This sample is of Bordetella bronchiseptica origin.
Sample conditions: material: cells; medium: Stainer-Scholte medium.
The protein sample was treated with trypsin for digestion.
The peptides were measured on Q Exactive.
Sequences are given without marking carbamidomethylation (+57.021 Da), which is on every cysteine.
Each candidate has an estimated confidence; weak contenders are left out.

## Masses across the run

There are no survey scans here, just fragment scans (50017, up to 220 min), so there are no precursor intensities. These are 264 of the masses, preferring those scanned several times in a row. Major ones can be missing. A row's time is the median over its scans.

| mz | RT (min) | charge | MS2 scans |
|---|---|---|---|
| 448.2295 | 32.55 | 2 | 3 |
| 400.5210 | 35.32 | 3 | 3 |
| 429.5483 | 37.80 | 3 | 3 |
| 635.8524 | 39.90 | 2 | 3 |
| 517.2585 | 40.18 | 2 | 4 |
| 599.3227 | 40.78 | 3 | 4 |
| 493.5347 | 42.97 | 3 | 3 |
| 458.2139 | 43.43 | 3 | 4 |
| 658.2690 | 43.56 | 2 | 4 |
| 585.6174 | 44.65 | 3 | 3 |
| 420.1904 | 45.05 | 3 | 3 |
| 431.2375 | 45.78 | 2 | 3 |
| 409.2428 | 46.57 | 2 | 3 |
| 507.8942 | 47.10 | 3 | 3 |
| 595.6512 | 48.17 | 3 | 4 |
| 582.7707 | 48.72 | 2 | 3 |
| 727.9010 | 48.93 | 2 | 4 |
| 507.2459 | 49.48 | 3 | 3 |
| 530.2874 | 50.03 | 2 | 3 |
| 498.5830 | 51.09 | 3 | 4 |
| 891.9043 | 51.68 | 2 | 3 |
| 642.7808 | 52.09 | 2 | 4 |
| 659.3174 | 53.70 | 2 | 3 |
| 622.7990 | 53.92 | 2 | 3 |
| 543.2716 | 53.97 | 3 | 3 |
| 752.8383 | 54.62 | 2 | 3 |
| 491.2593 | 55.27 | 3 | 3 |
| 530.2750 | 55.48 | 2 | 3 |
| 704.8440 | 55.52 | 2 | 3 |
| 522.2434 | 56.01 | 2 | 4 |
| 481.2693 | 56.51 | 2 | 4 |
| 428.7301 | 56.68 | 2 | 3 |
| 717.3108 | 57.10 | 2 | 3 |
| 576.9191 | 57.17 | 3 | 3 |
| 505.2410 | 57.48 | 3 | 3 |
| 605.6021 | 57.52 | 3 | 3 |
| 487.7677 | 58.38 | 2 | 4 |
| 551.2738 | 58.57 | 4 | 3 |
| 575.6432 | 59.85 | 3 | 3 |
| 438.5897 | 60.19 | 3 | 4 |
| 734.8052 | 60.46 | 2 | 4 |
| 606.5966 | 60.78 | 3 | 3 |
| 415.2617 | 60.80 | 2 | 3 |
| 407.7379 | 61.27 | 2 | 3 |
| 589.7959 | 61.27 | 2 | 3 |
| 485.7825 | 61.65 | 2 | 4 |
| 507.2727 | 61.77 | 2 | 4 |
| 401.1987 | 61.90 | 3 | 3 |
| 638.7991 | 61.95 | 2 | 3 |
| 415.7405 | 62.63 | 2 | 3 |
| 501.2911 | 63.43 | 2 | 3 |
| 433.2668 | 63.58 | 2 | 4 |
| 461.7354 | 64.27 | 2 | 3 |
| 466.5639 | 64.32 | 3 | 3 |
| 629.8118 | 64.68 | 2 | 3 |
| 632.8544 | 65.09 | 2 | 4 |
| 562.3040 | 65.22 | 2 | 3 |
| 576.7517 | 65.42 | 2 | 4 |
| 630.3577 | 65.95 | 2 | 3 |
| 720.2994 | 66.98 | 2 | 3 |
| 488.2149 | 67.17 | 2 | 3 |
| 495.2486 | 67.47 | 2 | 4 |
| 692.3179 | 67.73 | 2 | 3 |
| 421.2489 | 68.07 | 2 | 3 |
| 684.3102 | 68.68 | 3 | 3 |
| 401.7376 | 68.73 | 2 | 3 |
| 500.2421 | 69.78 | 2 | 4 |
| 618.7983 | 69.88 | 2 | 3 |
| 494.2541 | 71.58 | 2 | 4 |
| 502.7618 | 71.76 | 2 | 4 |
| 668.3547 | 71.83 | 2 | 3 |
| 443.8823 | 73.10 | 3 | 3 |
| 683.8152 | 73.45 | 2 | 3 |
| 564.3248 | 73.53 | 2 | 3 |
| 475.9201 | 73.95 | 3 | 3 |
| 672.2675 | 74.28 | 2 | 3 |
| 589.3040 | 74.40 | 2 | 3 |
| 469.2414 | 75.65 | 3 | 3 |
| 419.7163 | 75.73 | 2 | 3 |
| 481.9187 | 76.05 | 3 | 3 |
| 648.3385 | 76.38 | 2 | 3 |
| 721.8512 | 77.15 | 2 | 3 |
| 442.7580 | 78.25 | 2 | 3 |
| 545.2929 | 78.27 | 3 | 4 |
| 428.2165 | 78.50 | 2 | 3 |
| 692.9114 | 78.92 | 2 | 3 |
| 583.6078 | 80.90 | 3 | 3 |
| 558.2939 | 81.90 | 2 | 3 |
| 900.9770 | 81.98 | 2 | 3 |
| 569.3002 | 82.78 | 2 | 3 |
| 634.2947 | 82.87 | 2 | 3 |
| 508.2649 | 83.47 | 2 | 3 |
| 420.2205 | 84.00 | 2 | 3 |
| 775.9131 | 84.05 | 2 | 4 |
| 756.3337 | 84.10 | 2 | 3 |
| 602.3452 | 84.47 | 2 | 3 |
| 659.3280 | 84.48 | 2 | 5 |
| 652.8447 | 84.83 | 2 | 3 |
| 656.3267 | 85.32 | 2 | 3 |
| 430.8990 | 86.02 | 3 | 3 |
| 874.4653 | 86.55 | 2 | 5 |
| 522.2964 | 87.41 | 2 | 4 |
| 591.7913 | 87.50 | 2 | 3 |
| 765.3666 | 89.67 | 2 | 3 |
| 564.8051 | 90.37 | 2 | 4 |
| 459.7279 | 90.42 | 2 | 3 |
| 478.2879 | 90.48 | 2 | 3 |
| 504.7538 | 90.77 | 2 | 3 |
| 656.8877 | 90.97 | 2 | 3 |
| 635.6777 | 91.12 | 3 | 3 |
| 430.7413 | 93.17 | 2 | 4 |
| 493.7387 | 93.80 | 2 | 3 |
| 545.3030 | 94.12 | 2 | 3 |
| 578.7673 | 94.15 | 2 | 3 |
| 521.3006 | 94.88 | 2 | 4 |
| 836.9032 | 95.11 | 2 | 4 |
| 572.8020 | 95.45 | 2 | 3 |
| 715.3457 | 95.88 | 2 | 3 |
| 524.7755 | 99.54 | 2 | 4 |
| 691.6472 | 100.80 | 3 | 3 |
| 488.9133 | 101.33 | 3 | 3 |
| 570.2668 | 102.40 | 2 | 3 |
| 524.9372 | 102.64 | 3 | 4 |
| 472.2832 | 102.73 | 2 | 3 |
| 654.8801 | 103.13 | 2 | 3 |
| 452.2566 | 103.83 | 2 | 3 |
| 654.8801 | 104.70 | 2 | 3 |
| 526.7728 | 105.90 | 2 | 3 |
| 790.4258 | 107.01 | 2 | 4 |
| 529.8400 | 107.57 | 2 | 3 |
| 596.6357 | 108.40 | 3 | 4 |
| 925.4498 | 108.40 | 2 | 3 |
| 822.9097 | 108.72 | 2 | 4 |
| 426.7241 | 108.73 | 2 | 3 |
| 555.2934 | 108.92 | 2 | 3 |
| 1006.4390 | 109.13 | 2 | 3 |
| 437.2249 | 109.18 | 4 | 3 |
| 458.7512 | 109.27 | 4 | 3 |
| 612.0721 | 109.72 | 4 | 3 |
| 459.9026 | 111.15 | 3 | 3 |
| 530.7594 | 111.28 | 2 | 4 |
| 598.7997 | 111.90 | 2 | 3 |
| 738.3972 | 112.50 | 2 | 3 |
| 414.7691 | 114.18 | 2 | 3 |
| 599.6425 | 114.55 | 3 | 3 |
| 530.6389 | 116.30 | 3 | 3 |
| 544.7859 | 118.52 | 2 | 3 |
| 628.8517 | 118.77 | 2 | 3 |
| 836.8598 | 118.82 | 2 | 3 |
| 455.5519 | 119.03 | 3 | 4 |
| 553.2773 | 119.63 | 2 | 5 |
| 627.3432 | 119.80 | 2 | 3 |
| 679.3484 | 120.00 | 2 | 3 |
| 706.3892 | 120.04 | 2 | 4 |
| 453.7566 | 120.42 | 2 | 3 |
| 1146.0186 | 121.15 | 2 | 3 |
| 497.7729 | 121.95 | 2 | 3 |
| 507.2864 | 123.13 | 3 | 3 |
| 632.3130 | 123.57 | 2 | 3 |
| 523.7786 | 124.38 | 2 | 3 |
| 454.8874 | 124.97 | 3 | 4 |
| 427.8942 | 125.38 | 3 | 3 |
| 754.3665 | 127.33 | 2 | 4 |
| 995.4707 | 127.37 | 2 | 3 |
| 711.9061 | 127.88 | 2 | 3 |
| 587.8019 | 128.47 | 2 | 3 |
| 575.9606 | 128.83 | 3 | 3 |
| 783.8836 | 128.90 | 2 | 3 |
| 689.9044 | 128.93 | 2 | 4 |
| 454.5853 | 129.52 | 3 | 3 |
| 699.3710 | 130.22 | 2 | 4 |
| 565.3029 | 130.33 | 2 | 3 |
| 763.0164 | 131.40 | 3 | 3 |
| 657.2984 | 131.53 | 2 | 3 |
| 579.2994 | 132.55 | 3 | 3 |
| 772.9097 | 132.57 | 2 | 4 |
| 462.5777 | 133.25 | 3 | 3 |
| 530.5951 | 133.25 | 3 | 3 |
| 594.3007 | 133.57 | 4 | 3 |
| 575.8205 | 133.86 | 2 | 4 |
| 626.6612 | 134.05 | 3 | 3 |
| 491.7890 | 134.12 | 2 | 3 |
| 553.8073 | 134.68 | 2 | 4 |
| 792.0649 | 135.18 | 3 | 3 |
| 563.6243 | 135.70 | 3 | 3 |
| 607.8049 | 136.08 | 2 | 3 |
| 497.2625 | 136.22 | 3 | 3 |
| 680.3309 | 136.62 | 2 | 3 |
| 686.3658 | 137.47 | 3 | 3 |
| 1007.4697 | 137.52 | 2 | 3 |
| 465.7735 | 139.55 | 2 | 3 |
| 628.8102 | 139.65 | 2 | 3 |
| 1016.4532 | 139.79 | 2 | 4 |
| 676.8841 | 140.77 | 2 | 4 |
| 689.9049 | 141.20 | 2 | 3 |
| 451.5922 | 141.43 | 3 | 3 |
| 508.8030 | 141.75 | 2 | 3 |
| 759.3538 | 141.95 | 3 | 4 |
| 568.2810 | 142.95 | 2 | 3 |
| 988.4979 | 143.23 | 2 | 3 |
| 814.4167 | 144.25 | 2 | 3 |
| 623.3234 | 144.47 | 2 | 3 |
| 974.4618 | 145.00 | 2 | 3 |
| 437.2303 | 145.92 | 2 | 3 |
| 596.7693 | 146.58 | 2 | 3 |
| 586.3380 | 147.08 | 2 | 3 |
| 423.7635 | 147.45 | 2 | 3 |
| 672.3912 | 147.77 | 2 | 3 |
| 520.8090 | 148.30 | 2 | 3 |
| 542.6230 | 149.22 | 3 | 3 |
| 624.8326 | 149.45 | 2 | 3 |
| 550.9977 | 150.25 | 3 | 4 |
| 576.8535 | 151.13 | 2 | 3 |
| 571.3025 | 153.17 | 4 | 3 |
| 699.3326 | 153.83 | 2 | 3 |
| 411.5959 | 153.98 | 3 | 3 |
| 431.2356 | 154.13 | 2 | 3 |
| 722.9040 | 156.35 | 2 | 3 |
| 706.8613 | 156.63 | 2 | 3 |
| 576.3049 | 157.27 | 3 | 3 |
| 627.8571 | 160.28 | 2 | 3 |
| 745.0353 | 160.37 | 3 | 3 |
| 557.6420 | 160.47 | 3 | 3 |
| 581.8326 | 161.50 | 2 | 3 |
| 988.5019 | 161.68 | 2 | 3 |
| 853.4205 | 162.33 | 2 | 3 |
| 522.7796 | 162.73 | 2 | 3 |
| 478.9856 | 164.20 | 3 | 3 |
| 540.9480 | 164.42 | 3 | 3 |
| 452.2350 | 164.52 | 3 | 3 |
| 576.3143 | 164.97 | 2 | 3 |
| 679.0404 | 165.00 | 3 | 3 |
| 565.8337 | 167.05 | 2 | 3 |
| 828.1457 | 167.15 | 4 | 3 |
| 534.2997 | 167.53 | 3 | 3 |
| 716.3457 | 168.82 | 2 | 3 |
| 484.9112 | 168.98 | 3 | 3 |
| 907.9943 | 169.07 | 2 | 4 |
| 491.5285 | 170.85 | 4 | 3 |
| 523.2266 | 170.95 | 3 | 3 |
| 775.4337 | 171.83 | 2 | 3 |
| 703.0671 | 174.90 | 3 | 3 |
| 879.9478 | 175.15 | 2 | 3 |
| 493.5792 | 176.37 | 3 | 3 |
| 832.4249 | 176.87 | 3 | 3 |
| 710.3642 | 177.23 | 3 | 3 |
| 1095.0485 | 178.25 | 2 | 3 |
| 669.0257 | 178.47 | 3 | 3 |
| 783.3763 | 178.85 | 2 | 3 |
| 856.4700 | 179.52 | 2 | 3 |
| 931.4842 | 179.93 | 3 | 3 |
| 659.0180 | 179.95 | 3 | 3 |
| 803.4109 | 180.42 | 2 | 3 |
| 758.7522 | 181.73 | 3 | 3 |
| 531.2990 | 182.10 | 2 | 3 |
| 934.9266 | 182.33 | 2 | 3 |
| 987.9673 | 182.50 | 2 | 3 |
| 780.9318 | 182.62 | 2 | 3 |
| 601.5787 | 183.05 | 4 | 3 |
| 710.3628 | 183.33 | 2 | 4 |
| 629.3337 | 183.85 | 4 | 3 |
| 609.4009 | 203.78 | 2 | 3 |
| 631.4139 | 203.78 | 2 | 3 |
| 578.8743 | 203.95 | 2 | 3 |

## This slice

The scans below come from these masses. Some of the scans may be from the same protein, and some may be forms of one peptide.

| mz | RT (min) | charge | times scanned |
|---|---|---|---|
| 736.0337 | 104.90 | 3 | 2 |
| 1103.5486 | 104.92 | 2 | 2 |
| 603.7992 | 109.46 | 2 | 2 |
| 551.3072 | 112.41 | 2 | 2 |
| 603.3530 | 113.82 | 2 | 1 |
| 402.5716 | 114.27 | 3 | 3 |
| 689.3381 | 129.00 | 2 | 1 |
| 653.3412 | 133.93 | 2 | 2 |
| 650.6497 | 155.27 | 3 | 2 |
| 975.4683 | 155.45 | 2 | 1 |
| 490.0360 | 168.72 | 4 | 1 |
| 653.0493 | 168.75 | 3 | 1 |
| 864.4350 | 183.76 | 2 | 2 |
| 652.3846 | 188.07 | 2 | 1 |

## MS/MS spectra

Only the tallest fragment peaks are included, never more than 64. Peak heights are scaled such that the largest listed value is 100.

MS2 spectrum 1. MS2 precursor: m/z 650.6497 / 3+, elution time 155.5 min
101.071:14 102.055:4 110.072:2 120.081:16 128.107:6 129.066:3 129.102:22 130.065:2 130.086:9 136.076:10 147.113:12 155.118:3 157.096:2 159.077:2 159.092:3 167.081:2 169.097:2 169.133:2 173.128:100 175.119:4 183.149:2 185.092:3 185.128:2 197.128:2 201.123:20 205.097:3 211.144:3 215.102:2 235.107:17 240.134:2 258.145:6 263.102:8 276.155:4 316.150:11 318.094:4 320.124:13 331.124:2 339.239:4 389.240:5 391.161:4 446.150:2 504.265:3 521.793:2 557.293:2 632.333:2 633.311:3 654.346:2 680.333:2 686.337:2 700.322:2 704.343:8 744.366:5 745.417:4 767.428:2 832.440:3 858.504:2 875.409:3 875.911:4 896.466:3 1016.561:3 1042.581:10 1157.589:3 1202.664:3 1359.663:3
Top candidate: TVDFGASDDPLKAEDLEK 0.99
Protein: Phosphate-binding protein PstS (pstS, A0ABR4RAZ4)
Annotated peaks:
101.071: int(GA-CO)
102.055: imm E
120.081: imm F
129.066: int(GA)
129.102: y1-H2O
130.086: y1-NH3
147.113: y1
159.077: int(AS)
173.128: a2
183.149: int(PL-CO)
201.123: b2
205.097: int(FG)
211.144: int(PL)
215.102: int(VD)
235.107: int(DF-CO)
258.145: y2-H2O
263.102: int(DF)
276.155: y2
316.150: b3
318.094: int(SDD)
320.124: int(DFG)
331.124: int(GASD)
339.239: int(PLK)
389.240: y3
391.161: int(DFGA)
504.265: y4
521.793: y9++
633.311: y5
654.346: int(PLKAED)
680.333: y12++
686.337: y6-H2O
704.343: y6
744.366: y14++
832.440: y7
875.409: y16++
875.911: y16++ isotope
1042.581: y9
1359.663: y12

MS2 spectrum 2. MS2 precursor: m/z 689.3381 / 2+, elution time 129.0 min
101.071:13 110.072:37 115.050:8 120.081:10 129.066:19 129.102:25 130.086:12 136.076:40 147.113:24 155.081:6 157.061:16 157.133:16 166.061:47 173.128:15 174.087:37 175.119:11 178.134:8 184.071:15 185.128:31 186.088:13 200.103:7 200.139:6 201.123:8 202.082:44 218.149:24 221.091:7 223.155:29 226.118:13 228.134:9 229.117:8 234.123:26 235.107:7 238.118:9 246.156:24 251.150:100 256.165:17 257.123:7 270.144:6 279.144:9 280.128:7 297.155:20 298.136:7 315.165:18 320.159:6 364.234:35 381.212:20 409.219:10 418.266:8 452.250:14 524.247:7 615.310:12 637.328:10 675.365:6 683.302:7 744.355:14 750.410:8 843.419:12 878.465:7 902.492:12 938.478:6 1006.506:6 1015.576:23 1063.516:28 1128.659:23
Top candidate: NSIGYVEYAYAK 0.99
Protein: Phosphate-binding protein PstS (pstS, A0ABR4RAZ4)
Annotated peaks:
129.102: y1-H2O
130.086: y1-NH3
136.076: imm Y
147.113: y1
174.087: a2
184.071: b2-H2O
200.139: y2-H2O
201.123: y2-NH3
202.082: b2
218.149: y2
297.155: b3-H2O
298.136: b3-NH3
315.165: b3
320.159: int(GYV)
381.212: y3
452.250: y4
615.310: y5
744.355: y6
843.419: y7
1063.516: y9
Likely also present: IHIINLEQTVAK/2 at m/z 689.90, with b2 251.150, b3 364.234, y4 418.266, y6 675.365, y8 902.492, y9 1015.576, y10 1128.659

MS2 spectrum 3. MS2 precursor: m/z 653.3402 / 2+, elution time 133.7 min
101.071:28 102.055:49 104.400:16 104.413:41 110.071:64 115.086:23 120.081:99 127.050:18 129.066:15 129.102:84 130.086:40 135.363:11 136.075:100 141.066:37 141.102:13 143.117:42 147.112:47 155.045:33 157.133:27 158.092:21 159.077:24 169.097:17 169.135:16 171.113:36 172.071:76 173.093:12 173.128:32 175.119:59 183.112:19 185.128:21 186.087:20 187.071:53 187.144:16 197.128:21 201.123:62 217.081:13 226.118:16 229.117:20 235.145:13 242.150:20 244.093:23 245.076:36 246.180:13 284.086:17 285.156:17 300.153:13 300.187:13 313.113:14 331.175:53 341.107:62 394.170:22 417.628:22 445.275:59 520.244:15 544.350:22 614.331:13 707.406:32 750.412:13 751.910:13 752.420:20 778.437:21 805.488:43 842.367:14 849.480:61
Top candidate: GNEGVAAYVGQLK 0.99
Protein: Phosphate-binding protein PstS (pstS, A0ABR4RAZ4)
Annotated peaks:
101.071: imm Q
102.055: imm E
129.102: y1-H2O
130.086: y1-NH3
136.075: imm Y
147.112: y1
155.045: b2-NH3
172.071: b2
242.150: int(VAA)
284.086: b3-NH3
285.156: int(VGQ)
341.107: b4-NH3
445.275: y4
707.406: y6
778.437: y7
849.480: y8

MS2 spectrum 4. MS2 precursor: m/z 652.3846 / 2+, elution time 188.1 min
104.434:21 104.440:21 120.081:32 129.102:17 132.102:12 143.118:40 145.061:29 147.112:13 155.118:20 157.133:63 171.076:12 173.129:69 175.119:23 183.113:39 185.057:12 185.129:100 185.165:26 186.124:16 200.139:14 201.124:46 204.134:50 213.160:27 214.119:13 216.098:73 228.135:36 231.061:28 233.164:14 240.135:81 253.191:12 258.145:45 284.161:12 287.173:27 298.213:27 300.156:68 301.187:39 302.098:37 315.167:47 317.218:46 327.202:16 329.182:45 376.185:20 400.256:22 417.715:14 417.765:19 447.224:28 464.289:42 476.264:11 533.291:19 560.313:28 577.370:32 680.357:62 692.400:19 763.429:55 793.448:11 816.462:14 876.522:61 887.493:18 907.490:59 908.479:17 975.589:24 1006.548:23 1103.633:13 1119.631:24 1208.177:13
Top candidate: LSGAVLADIFLGK 0.99
Protein: Phosphate-binding protein PstS (pstS, A0ABR4RAZ4)
Annotated peaks:
120.081: imm F
129.102: y1-H2O
147.112: y1
173.129: a2
183.113: b2-H2O
186.124: y2-H2O
201.124: b2
204.134: y2
216.098: int(SGA)
228.135: int(GAV)
240.135: b3-H2O
258.145: b3
300.156: int(LAD)
301.187: a4
315.167: int(SGAV)
317.218: y3
329.182: b4
376.185: int(DIF)
447.224: int(ADIF)
464.289: y4
577.370: y5
692.400: y6
763.429: y7
876.522: y8
975.589: y9
1103.633: y11

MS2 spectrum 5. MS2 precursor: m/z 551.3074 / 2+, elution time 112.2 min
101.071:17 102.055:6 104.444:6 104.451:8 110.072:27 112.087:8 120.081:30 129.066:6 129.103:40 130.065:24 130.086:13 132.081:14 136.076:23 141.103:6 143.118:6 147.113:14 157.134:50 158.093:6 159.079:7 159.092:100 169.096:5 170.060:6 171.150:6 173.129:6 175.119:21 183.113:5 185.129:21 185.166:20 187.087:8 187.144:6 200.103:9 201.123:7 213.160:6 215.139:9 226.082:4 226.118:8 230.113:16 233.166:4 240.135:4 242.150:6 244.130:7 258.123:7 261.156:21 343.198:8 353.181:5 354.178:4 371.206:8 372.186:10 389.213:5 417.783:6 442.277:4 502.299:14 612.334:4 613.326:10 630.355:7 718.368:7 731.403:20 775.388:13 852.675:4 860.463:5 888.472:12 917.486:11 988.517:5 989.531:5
Top candidate: LAWTQLQNK 0.99
Protein: Phosphate-binding protein PstS (pstS, A0ABR4RAZ4)
Annotated peaks:
101.071: imm Q
129.103: y1-H2O
130.086: y1-NH3
147.113: y1
157.134: a2
159.092: imm W
185.129: b2
244.130: y2-NH3
261.156: y2
343.198: int(TQL)
371.206: b3
372.186: y3-NH3
389.213: y3
502.299: y4
613.326: y5-NH3
630.355: y5
731.403: y6
917.486: y7
988.517: y8

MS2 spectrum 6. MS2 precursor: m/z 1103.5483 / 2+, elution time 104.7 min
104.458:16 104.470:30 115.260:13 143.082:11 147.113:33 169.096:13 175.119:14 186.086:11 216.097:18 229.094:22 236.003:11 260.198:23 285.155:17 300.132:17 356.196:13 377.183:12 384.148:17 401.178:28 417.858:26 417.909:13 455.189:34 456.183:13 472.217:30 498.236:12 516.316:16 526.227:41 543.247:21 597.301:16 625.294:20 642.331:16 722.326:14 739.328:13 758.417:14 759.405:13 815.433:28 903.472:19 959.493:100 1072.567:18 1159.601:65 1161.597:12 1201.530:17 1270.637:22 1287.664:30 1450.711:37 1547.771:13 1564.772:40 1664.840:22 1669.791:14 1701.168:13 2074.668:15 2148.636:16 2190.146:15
Top candidate: AATNNAVNYQSIGSGGGQQQIK 0.99
Protein: Phosphate-binding protein PstS (pstS, A0ABR4RAZ4)
Annotated peaks:
143.082: b2
147.113: y1
186.086: int(NA)
216.097: int(TN)
229.094: int(NN)
260.198: y2
285.155: int(NAV)
300.132: int(NNA)
377.183: int(VNY)
401.178: int(ATNN)
455.189: b5-NH3
472.217: b5
516.316: y4
526.227: b6-NH3
543.247: b6
625.294: b7-NH3
642.331: b7
739.328: b8-NH3
758.417: y7
815.433: y8
959.493: y10
1072.567: y11
1159.601: y12
1270.637: y13-NH3
1287.664: y13
1450.711: y14
1547.771: y15-NH3
1564.772: y15

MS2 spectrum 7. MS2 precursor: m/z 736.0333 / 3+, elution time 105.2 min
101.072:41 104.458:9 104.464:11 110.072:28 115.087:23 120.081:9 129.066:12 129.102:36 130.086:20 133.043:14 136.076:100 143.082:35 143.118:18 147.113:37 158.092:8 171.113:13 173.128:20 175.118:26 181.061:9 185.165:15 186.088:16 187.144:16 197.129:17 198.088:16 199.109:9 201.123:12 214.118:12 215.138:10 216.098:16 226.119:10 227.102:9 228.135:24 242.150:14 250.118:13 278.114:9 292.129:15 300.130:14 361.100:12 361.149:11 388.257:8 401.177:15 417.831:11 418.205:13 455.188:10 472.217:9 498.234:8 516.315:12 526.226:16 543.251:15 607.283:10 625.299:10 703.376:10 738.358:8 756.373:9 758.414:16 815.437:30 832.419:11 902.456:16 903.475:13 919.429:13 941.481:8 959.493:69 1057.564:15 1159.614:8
Same neutral mass as scan 6, in a different charge state. Recurring here: scan 6's b5, b6, y1, y4, y7, y8, y10 and y12.
Top candidate: AATNNAVNYQSIGSGGGQQQIK 0.99
Protein: Phosphate-binding protein PstS (pstS, A0ABR4RAZ4)
Annotated peaks:
101.072: imm Q
115.087: a2
129.102: y1-H2O
130.086: y1-NH3
136.076: imm Y
143.082: b2
143.118: int(AV-CO)
147.113: y1
158.092: int(NA-CO)
171.113: int(AV)
173.128: int(SI-CO)
186.088: int(NA)
198.088: int(TN-H2O)
201.123: int(SI)
214.118: int(VN)
216.098: int(TN)
226.119: b3-H2O
242.150: int(QI)
250.118: int(NY-CO)
278.114: int(NY)
292.129: int(YQ)
300.130: int(NNA)
388.257: y3
401.177: int(ATNN)
455.188: b5-NH3
472.217: b5
516.315: y4
526.226: b6-NH3
543.251: b6
625.299: b7-NH3
738.358: b8-H2O
756.373: b8
758.414: y7
815.437: y8
832.419: y16++
919.429: b9
941.481: y10-H2O
959.493: y10
1159.614: y12

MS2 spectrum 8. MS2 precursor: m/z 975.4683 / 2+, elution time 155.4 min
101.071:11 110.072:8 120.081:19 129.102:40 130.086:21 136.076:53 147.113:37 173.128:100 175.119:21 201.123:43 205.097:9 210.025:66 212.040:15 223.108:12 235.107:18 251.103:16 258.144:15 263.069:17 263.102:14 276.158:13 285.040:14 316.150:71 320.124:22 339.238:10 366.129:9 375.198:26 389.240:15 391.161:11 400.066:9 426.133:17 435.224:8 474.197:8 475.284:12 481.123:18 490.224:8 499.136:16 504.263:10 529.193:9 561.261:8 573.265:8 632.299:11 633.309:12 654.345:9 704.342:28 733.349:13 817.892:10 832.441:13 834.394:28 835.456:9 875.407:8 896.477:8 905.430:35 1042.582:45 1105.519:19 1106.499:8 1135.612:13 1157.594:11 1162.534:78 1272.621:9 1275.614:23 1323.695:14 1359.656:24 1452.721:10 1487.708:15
The same neutral mass as scan 1, in a different charge state and at about the same time. Recurring here: scan 1's y3, y4, y5, y6, y7, y9, y12 and y16++.
Top candidate: TVDFGASDDPLKAEDLEK 0.99
Protein: Phosphate-binding protein PstS (pstS, A0ABR4RAZ4)
Annotated peaks:
120.081: imm F
129.102: y1-H2O
130.086: y1-NH3
147.113: y1
173.128: a2
201.123: b2
205.097: int(FG)
235.107: int(DF-CO)
258.144: y2-H2O
263.102: int(DF)
276.158: y2
316.150: b3
320.124: int(DFG)
339.238: int(PLK)
389.240: y3
391.161: int(DFGA)
504.263: y4
573.265: b6-H2O
633.309: y5
654.345: int(PLKAED)
704.342: y6
817.892: y15++
832.441: y7
875.407: y16++
1042.582: y9
1157.594: y10
1272.621: y11
1359.656: y12
1487.708: y14
Likely also present: YSYDM[Oxidation]LGEAATTAADAER/2 at m/z 975.93, with y1 175.119, b2 251.103, y3 375.198, y4 490.224, b4 529.193, y5 561.261, y6 632.299, y7 733.349, y8 834.394, y9 905.430, y12 1162.534, y13 1275.614

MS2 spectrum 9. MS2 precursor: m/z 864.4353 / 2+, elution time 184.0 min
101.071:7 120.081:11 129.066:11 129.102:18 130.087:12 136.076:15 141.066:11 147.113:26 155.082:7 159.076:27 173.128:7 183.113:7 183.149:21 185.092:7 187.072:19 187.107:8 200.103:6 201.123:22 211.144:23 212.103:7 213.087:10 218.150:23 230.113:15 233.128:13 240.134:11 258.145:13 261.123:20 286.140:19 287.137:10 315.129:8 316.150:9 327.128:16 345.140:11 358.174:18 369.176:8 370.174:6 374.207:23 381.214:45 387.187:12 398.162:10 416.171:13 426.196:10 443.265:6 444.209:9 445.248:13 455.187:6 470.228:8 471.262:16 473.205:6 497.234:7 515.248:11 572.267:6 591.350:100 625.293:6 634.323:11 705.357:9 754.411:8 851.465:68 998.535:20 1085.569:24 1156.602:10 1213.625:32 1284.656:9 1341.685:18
Top candidate: ADVTGAGASFPYPIYAK 0.99
Protein: Phosphate-binding protein PstS (pstS, A0ABR4RAZ4)
Annotated peaks:
101.071: int(GA-CO)
120.081: imm F
129.066: int(GA)
129.102: y1-H2O
130.087: y1-NH3
136.076: imm Y
147.113: y1
159.076: a2
183.149: int(PI-CO)
187.072: b2
200.103: int(AGA)
201.123: y2-NH3
211.144: int(PI)
212.103: int(TGA-H2O)
218.150: y2
230.113: int(TGA)
233.128: int(PY-CO)
258.145: a3
261.123: int(PY)
286.140: b3
287.137: int(TGAG)
316.150: int(DVT)
358.174: int(PYP)
369.176: b4-H2O
374.207: int(YPI)
381.214: y3
387.187: b4
426.196: b5-H2O
444.209: b5
445.248: int(PIYA)
471.262: int(PYPI)
497.234: b6-H2O
515.248: b6
572.267: b7
591.350: y5
625.293: b8-H2O
634.323: y12-NH3++
705.357: int(PYPIYA)
754.411: y6
851.465: y7
998.535: y8
1085.569: y9
1156.602: y10
1213.625: y11
1284.656: y12
1341.685: y13

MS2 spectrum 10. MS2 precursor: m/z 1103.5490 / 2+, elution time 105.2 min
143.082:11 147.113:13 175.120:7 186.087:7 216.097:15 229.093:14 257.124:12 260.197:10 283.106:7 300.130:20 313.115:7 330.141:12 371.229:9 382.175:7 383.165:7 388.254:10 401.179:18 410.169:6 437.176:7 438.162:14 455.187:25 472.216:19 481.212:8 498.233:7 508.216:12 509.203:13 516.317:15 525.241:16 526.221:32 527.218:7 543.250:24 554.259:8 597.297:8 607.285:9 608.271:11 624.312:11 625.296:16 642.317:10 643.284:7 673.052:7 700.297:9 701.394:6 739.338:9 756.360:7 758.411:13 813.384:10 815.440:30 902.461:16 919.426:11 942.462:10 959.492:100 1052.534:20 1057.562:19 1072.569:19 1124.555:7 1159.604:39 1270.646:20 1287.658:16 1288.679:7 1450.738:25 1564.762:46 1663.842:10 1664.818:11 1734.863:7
Same precursor as scan 6. Shared peaks include that scan's y7, y8, y10, y11, y12, y13, y14 and y15.
Top candidate: AATNNAVNYQSIGSGGGQQQIK 0.99
Protein: Phosphate-binding protein PstS (pstS, A0ABR4RAZ4)
Annotated peaks:
143.082: b2
147.113: y1
186.087: int(NA)
216.097: int(TN)
229.093: int(NN)
257.124: int(QQ)
260.197: y2
300.130: int(NNA)
330.141: int(TNN)
371.229: y3-NH3
388.254: y3
401.179: int(ATNN)
455.187: b5-NH3
472.216: b5
516.317: y4
525.241: b6-H2O
526.221: b6-NH3
543.250: b6
624.312: b7-H2O
625.296: b7-NH3
642.317: b7
701.394: y6
739.338: b8-NH3
756.360: b8
758.411: y7
815.440: y8
902.461: y9
919.426: b9
942.462: y10-NH3
959.492: y10
1072.569: y11
1159.604: y12
1270.646: y13-NH3
1287.658: y13
1450.738: y14
1564.762: y15
1663.842: y16
1734.863: y17

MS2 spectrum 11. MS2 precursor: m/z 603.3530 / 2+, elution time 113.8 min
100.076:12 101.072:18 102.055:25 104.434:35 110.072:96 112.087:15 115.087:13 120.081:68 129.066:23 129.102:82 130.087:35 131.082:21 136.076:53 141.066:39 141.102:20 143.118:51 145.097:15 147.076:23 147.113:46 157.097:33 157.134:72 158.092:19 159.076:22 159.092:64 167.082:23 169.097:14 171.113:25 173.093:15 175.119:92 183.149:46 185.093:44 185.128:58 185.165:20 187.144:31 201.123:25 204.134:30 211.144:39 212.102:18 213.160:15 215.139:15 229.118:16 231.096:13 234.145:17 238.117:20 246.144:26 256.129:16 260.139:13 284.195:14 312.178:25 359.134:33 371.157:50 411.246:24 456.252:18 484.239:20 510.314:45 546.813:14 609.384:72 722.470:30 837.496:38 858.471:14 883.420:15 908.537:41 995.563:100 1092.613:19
Top candidate: LPSADIVVVHR 0.99
Protein: Phosphate-binding protein PstS (pstS, A0ABR4RAZ4)
Annotated peaks:
110.072: imm H
112.087: imm R-NH3
158.092: y1-NH3
175.119: y1
183.149: a2
211.144: b2
238.117: int(PSA-H2O)
256.129: int(PSA)
312.178: y2
371.157: int(PSAD)
411.246: y3
484.239: b5
510.314: y4
546.813: y10++
609.384: y5
722.470: y6
837.496: y7
908.537: y8
995.563: y9
1092.613: y10

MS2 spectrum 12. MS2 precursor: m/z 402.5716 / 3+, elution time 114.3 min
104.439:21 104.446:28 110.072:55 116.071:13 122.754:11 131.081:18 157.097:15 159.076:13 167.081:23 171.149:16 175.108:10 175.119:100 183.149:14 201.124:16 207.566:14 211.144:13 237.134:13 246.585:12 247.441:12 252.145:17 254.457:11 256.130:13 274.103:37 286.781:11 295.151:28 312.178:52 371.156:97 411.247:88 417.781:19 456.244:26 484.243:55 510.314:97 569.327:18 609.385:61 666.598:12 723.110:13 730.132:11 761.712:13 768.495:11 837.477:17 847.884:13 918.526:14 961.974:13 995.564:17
The same neutral mass as scan 11, in a different charge state and at about the same time. Shared peaks include scan 11's b2, b5, y1, y2, y3, y4, y5 and y9.
Top candidate: LPSADIVVVHR 0.99
Protein: Phosphate-binding protein PstS (pstS, A0ABR4RAZ4)
Annotated peaks:
110.072: imm H
131.081: int(SA-CO)
159.076: int(SA)
175.119: y1
183.149: a2
211.144: b2
237.134: int(VH)
256.130: int(PSA)
274.103: int(SAD)
295.151: y2-NH3
312.178: y2
371.156: int(PSAD)
411.247: y3
456.244: a5
484.243: b5
510.314: y4
609.385: y5
995.564: y9

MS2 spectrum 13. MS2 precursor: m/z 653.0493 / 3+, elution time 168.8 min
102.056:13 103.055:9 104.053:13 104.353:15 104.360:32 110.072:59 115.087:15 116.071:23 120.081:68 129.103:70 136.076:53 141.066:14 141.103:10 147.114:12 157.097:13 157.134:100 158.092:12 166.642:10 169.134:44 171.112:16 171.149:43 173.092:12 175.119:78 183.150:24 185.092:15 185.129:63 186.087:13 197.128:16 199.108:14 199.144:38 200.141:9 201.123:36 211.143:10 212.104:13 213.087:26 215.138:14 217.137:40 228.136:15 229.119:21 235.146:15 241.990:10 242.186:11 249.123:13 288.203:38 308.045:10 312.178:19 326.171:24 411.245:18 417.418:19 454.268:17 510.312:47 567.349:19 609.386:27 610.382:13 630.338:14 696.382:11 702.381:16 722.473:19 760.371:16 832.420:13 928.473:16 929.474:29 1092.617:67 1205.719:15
Relative to scan 12, the neutral mass is about 751.43 Da heavier. Shared peaks include that scan's y1, y2, y3, y4 and y5.
Top candidate: ALNPDLKLPSADIVVVHR 0.99
Protein: Phosphate-binding protein PstS (pstS, A0ABR4RAZ4)
Annotated peaks:
110.072: imm H
157.134: a2
158.092: y1-NH3
175.119: y1
185.129: b2
312.178: y2
326.171: int(PDL)
411.245: y3
454.268: int(PDLK)
510.312: y4
567.349: int(PDLKL)
609.386: y5
722.473: y6
1092.617: y10
1205.719: y11

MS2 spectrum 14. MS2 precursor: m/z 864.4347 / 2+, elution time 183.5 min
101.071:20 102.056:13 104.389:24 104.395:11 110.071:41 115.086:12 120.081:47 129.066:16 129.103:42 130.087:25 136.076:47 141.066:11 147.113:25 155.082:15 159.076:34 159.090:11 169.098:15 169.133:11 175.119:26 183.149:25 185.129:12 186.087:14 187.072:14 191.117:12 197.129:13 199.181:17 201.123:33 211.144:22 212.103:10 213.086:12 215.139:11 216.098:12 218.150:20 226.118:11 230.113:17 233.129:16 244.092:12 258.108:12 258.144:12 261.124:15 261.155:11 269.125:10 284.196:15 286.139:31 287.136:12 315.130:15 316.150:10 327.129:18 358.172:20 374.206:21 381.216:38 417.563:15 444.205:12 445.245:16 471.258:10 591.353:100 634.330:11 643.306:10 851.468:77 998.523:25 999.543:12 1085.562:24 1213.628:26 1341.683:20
Same precursor as scan 9. The peaks in common include that scan's y2, y3, y5, y7, y8, y9, y11 and y13.
Top candidate: ADVTGAGASFPYPIYAK 0.99
Protein: Phosphate-binding protein PstS (pstS, A0ABR4RAZ4)
Annotated peaks:
101.071: int(GA-CO)
120.081: imm F
129.066: int(GA)
129.103: y1-H2O
130.087: y1-NH3
136.076: imm Y
147.113: y1
159.076: a2
183.149: int(PI-CO)
186.087: int(GAG)
187.072: b2
201.123: y2-NH3
211.144: int(PI)
212.103: int(TGA-H2O)
216.098: int(GAS)
218.150: y2
230.113: int(TGA)
233.129: int(PY-CO)
258.144: a3
261.124: int(PY)
286.139: b3
287.136: int(TGAG)
316.150: int(DVT)
374.206: int(YPI)
381.216: y3
444.205: b5
445.245: int(PIYA)
471.258: int(PYPI)
591.353: y5
634.330: y12-NH3++
643.306: b8
851.468: y7
998.523: y8
1085.562: y9
1213.628: y11
1341.683: y13

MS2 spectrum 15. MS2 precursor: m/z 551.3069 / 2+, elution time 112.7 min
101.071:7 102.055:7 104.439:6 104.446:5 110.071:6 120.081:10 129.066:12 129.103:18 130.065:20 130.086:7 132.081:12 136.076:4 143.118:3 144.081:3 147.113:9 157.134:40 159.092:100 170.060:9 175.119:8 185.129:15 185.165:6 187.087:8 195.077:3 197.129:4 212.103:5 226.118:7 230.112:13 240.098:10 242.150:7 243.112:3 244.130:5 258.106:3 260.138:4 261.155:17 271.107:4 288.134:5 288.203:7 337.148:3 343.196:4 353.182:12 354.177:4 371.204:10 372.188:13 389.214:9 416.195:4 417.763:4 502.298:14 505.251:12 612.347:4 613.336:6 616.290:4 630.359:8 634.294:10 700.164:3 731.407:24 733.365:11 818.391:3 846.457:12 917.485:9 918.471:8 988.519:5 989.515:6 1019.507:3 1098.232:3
Same precursor as scan 5. Recurring here: that scan's y1, y2, y3, y4, y5, y6, y7 and y8.
Top candidate: LAWTQLQNK 0.99
Protein: Phosphate-binding protein PstS (pstS, A0ABR4RAZ4)
Annotated peaks:
101.071: imm Q
129.103: y1-H2O
130.086: y1-NH3
147.113: y1
157.134: a2
159.092: imm W
185.129: b2
212.103: int(TQ-H2O)
230.112: int(TQ)
242.150: int(QL)
244.130: y2-NH3
260.138: int(WT-CO)
261.155: y2
288.134: int(WT)
343.196: int(TQL)
371.204: b3
372.188: y3-NH3
389.214: y3
416.195: int(WTQ)
502.298: y4
613.336: y5-NH3
630.359: y5
731.407: y6
917.485: y7
988.519: y8

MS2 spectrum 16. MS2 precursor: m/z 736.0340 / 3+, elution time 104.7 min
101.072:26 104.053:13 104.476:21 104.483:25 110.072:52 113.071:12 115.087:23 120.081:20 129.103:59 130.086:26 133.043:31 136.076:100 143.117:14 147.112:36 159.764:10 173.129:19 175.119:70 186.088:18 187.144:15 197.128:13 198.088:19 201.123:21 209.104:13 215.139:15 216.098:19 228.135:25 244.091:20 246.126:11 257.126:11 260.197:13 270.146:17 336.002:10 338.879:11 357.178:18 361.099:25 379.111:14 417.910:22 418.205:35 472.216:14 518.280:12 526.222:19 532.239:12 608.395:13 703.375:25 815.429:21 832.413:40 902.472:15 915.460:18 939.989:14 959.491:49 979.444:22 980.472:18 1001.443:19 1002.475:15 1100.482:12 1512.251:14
The same neutral mass as scan 6, in a different charge state and at about the same time. Recurring here: scan 6's b5, y1, y2, y8 and y10.
Top candidate: AATNNAVNYQSIGSGGGQQQIK 0.90
Protein: Phosphate-binding protein PstS (pstS, A0ABR4RAZ4)
Annotated peaks:
101.072: imm Q
115.087: a2
129.103: y1-H2O
130.086: y1-NH3
136.076: imm Y
147.112: y1
260.197: y2
472.216: b5
526.222: b6-NH3
815.429: y8
832.413: y16++
902.472: y9
959.491: y10

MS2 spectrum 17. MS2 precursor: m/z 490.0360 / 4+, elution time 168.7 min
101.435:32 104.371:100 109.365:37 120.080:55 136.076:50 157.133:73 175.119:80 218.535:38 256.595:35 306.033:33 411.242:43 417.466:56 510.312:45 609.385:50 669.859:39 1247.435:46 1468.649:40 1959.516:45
Same neutral mass as scan 13, at another charge and at about the same time. The peaks in common include scan 13's y1, y3, y4 and y5.
Top candidate: ALNPDLKLPSADIVVVHR 0.60
Protein: Phosphate-binding protein PstS (pstS, A0ABR4RAZ4), if the peptide is right
Annotated peaks:
157.133: a2
175.119: y1
411.242: y3
510.312: y4
609.385: y5

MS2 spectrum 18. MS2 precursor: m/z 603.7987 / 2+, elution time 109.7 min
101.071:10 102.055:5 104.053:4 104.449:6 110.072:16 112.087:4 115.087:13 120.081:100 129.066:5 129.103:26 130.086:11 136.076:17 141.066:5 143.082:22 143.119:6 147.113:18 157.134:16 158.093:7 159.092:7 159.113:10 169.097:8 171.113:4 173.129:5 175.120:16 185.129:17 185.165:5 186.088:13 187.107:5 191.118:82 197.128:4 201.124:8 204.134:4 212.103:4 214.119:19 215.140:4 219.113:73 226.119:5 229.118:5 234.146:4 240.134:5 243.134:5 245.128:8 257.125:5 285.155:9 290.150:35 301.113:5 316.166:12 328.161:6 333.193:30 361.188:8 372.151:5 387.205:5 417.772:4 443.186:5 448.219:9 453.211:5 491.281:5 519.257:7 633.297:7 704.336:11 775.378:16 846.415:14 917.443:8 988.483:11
Top candidate: AFAAAAANADWK 0.99
Protein: Phosphate-binding protein PstS (pstS, A0ABR4RAZ4)
Annotated peaks:
115.087: int(AA-CO)
120.081: imm F
129.103: y1-H2O
130.086: y1-NH3
143.082: int(AA)
147.113: y1
158.093: int(AN-CO)
159.092: imm W
186.088: int(AN)
191.118: a2
214.119: int(AAA)
219.113: b2
257.125: int(AAN)
285.155: int(AAAA)
290.150: b3
301.113: int(NAD)
316.166: y2-NH3
328.161: int(AAAN)
333.193: y2
361.188: b4
372.151: int(ANAD)
448.219: y3
519.257: y4
633.297: y5
704.336: y6
775.378: y7
846.415: y8
917.443: y9
988.483: y10

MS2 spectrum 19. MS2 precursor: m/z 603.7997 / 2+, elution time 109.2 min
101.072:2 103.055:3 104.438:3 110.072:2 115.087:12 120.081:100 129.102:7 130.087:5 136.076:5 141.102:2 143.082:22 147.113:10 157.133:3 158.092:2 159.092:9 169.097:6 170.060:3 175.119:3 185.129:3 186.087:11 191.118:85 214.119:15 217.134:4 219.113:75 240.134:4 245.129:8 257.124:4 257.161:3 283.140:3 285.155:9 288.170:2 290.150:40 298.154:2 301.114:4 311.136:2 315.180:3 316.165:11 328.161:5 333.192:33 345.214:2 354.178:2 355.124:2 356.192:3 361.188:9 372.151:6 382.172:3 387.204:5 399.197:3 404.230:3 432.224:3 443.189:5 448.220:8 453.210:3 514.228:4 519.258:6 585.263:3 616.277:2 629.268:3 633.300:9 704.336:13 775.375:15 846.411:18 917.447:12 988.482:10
Same precursor as scan 18. Recurring here: that scan's y3, y4, y5, y6, y7, y8, y9 and y10.
Top candidate: AFAAAAANADWK 0.99
Protein: Phosphate-binding protein PstS (pstS, A0ABR4RAZ4)
Annotated peaks:
115.087: int(AA-CO)
120.081: imm F
129.102: y1-H2O
130.087: y1-NH3
143.082: int(AA)
147.113: y1
158.092: int(AN-CO)
159.092: imm W
186.087: int(AN)
191.118: a2
214.119: int(AAA)
219.113: b2
257.124: int(AAN)
285.155: int(AAAA)
290.150: b3
301.114: int(NAD)
315.180: y2-H2O
316.165: y2-NH3
328.161: int(AAAN)
333.192: y2
361.188: b4
372.151: int(ANAD)
404.230: a5
432.224: b5
448.220: y3
519.258: y4
616.277: y5-NH3
633.300: y5
704.336: y6
775.375: y7
846.411: y8
917.447: y9
988.482: y10

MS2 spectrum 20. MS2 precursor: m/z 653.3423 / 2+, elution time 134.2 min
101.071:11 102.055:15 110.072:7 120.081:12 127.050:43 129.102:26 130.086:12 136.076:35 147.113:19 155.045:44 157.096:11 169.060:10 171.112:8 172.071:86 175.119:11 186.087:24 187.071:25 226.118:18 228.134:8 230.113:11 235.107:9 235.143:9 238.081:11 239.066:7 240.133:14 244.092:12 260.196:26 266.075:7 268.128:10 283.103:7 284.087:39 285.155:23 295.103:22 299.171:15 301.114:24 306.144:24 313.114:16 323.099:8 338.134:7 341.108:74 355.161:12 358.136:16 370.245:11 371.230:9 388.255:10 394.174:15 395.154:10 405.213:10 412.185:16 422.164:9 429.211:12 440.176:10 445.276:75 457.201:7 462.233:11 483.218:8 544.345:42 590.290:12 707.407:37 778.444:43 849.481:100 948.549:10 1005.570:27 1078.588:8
The same precursor as scan 3. Recurring here: scan 3's b2, y1, y4, y6, y7 and y8.
Top candidate: GNEGVAAYVGQLK 0.99
Protein: Phosphate-binding protein PstS (pstS, A0ABR4RAZ4)
Annotated peaks:
101.071: imm Q
102.055: imm E
129.102: y1-H2O
130.086: y1-NH3
136.076: imm Y
147.113: y1
155.045: b2-NH3
157.096: int(GV)
169.060: int(EG-H2O)
171.112: int(VA)
172.071: b2
186.087: int(GQ)
187.071: int(EG)
228.134: int(GVA)
235.107: int(AY)
244.092: int(NE)
260.196: y2
283.103: b3-H2O
284.087: b3-NH3
285.155: int(VGQ)
299.171: int(GQL)
301.114: b3
306.144: int(AAY)
341.108: b4-NH3
358.136: b4
370.245: y3-H2O
371.230: y3-NH3
388.255: y3
405.213: int(VAAY)
429.211: a5
440.176: b5-NH3
445.276: y4
457.201: b5
544.345: y5
707.407: y6
778.444: y7
849.481: y8
948.549: y9
1005.570: y10

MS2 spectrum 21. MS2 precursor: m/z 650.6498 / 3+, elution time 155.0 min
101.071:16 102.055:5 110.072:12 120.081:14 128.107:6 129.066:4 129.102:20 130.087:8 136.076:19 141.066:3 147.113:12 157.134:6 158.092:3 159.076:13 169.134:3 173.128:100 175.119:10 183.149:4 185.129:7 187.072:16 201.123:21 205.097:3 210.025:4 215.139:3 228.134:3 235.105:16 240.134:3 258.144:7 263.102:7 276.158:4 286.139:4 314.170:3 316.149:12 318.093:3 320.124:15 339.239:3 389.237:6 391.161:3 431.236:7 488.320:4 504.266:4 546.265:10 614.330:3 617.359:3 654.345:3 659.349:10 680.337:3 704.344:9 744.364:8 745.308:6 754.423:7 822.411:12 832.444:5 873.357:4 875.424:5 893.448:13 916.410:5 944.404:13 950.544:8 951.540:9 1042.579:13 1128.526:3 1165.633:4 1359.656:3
The same precursor as scan 1. Recurring here: scan 1's y4, y6, y7, y9, y12, y12++, y14++ and y16++.
Top candidate: TVDFGASDDPLKAEDLEK 0.99
Protein: Phosphate-binding protein PstS (pstS, A0ABR4RAZ4)
Annotated peaks:
101.071: int(GA-CO)
102.055: imm E
120.081: imm F
129.066: int(GA)
129.102: y1-H2O
130.087: y1-NH3
141.066: int(AS-H2O)
147.113: y1
159.076: int(AS)
173.128: a2
201.123: b2
205.097: int(FG)
258.144: y2-H2O
263.102: int(DF)
276.158: y2
316.149: b3
318.093: int(SDD)
320.124: int(DFG)
339.239: int(PLK)
389.237: y3
391.161: int(DFGA)
504.266: y4
654.345: int(PLKAED)
680.337: y12++
704.344: y6
744.364: y14++
832.444: y7
875.424: y16++
1042.579: y9
1359.656: y12

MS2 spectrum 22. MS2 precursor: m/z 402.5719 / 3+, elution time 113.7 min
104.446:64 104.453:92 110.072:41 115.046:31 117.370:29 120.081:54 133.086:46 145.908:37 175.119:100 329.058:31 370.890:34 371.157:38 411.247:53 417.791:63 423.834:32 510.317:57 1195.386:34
Same precursor as scan 12. The peaks in common include that scan's y1, y3 and y4.
Top candidate: LPSADIVVVHR 0.90
Protein: Phosphate-binding protein PstS (pstS, A0ABR4RAZ4)
Annotated peaks:
110.072: imm H
175.119: y1
371.157: int(PSAD)
411.247: y3
510.317: y4

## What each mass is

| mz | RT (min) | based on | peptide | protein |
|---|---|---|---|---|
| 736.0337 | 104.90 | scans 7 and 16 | AATNNAVNYQSIGSGGGQQQIK | pstS |
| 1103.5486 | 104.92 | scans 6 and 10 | AATNNAVNYQSIGSGGGQQQIK | pstS |
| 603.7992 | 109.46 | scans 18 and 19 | AFAAAAANADWK | pstS |
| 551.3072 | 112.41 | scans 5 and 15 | LAWTQLQNK | pstS |
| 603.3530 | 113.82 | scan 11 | LPSADIVVVHR | pstS |
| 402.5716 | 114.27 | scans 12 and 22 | LPSADIVVVHR | pstS |
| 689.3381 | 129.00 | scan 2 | NSIGYVEYAYAK | pstS |
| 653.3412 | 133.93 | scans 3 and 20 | GNEGVAAYVGQLK | pstS |
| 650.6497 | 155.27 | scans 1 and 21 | TVDFGASDDPLKAEDLEK | pstS |
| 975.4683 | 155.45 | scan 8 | TVDFGASDDPLKAEDLEK | pstS |
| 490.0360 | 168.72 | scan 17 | ALNPDLKLPSADIVVVHR (uncertain) | pstS, if the peptide is right |
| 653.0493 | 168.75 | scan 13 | ALNPDLKLPSADIVVVHR | pstS |
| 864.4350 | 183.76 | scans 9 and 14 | ADVTGAGASFPYPIYAK | pstS |
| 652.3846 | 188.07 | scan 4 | LSGAVLADIFLGK | pstS |

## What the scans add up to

- Scans 1, 2, 3, 4, 5, 6, 7, 8, 9, 10, 11, 12, 13, 14, 15, 16, 18, 19, 20, 21 and 22: 10 peptides of Phosphate-binding protein PstS (pstS, A0ABR4RAZ4). These scans cover residues 25-41, 48-69, 72-89, 118-130, 141-158, 199-223, 227-235 and 246-257 of its 346 residues. Scan 17 may belong here too.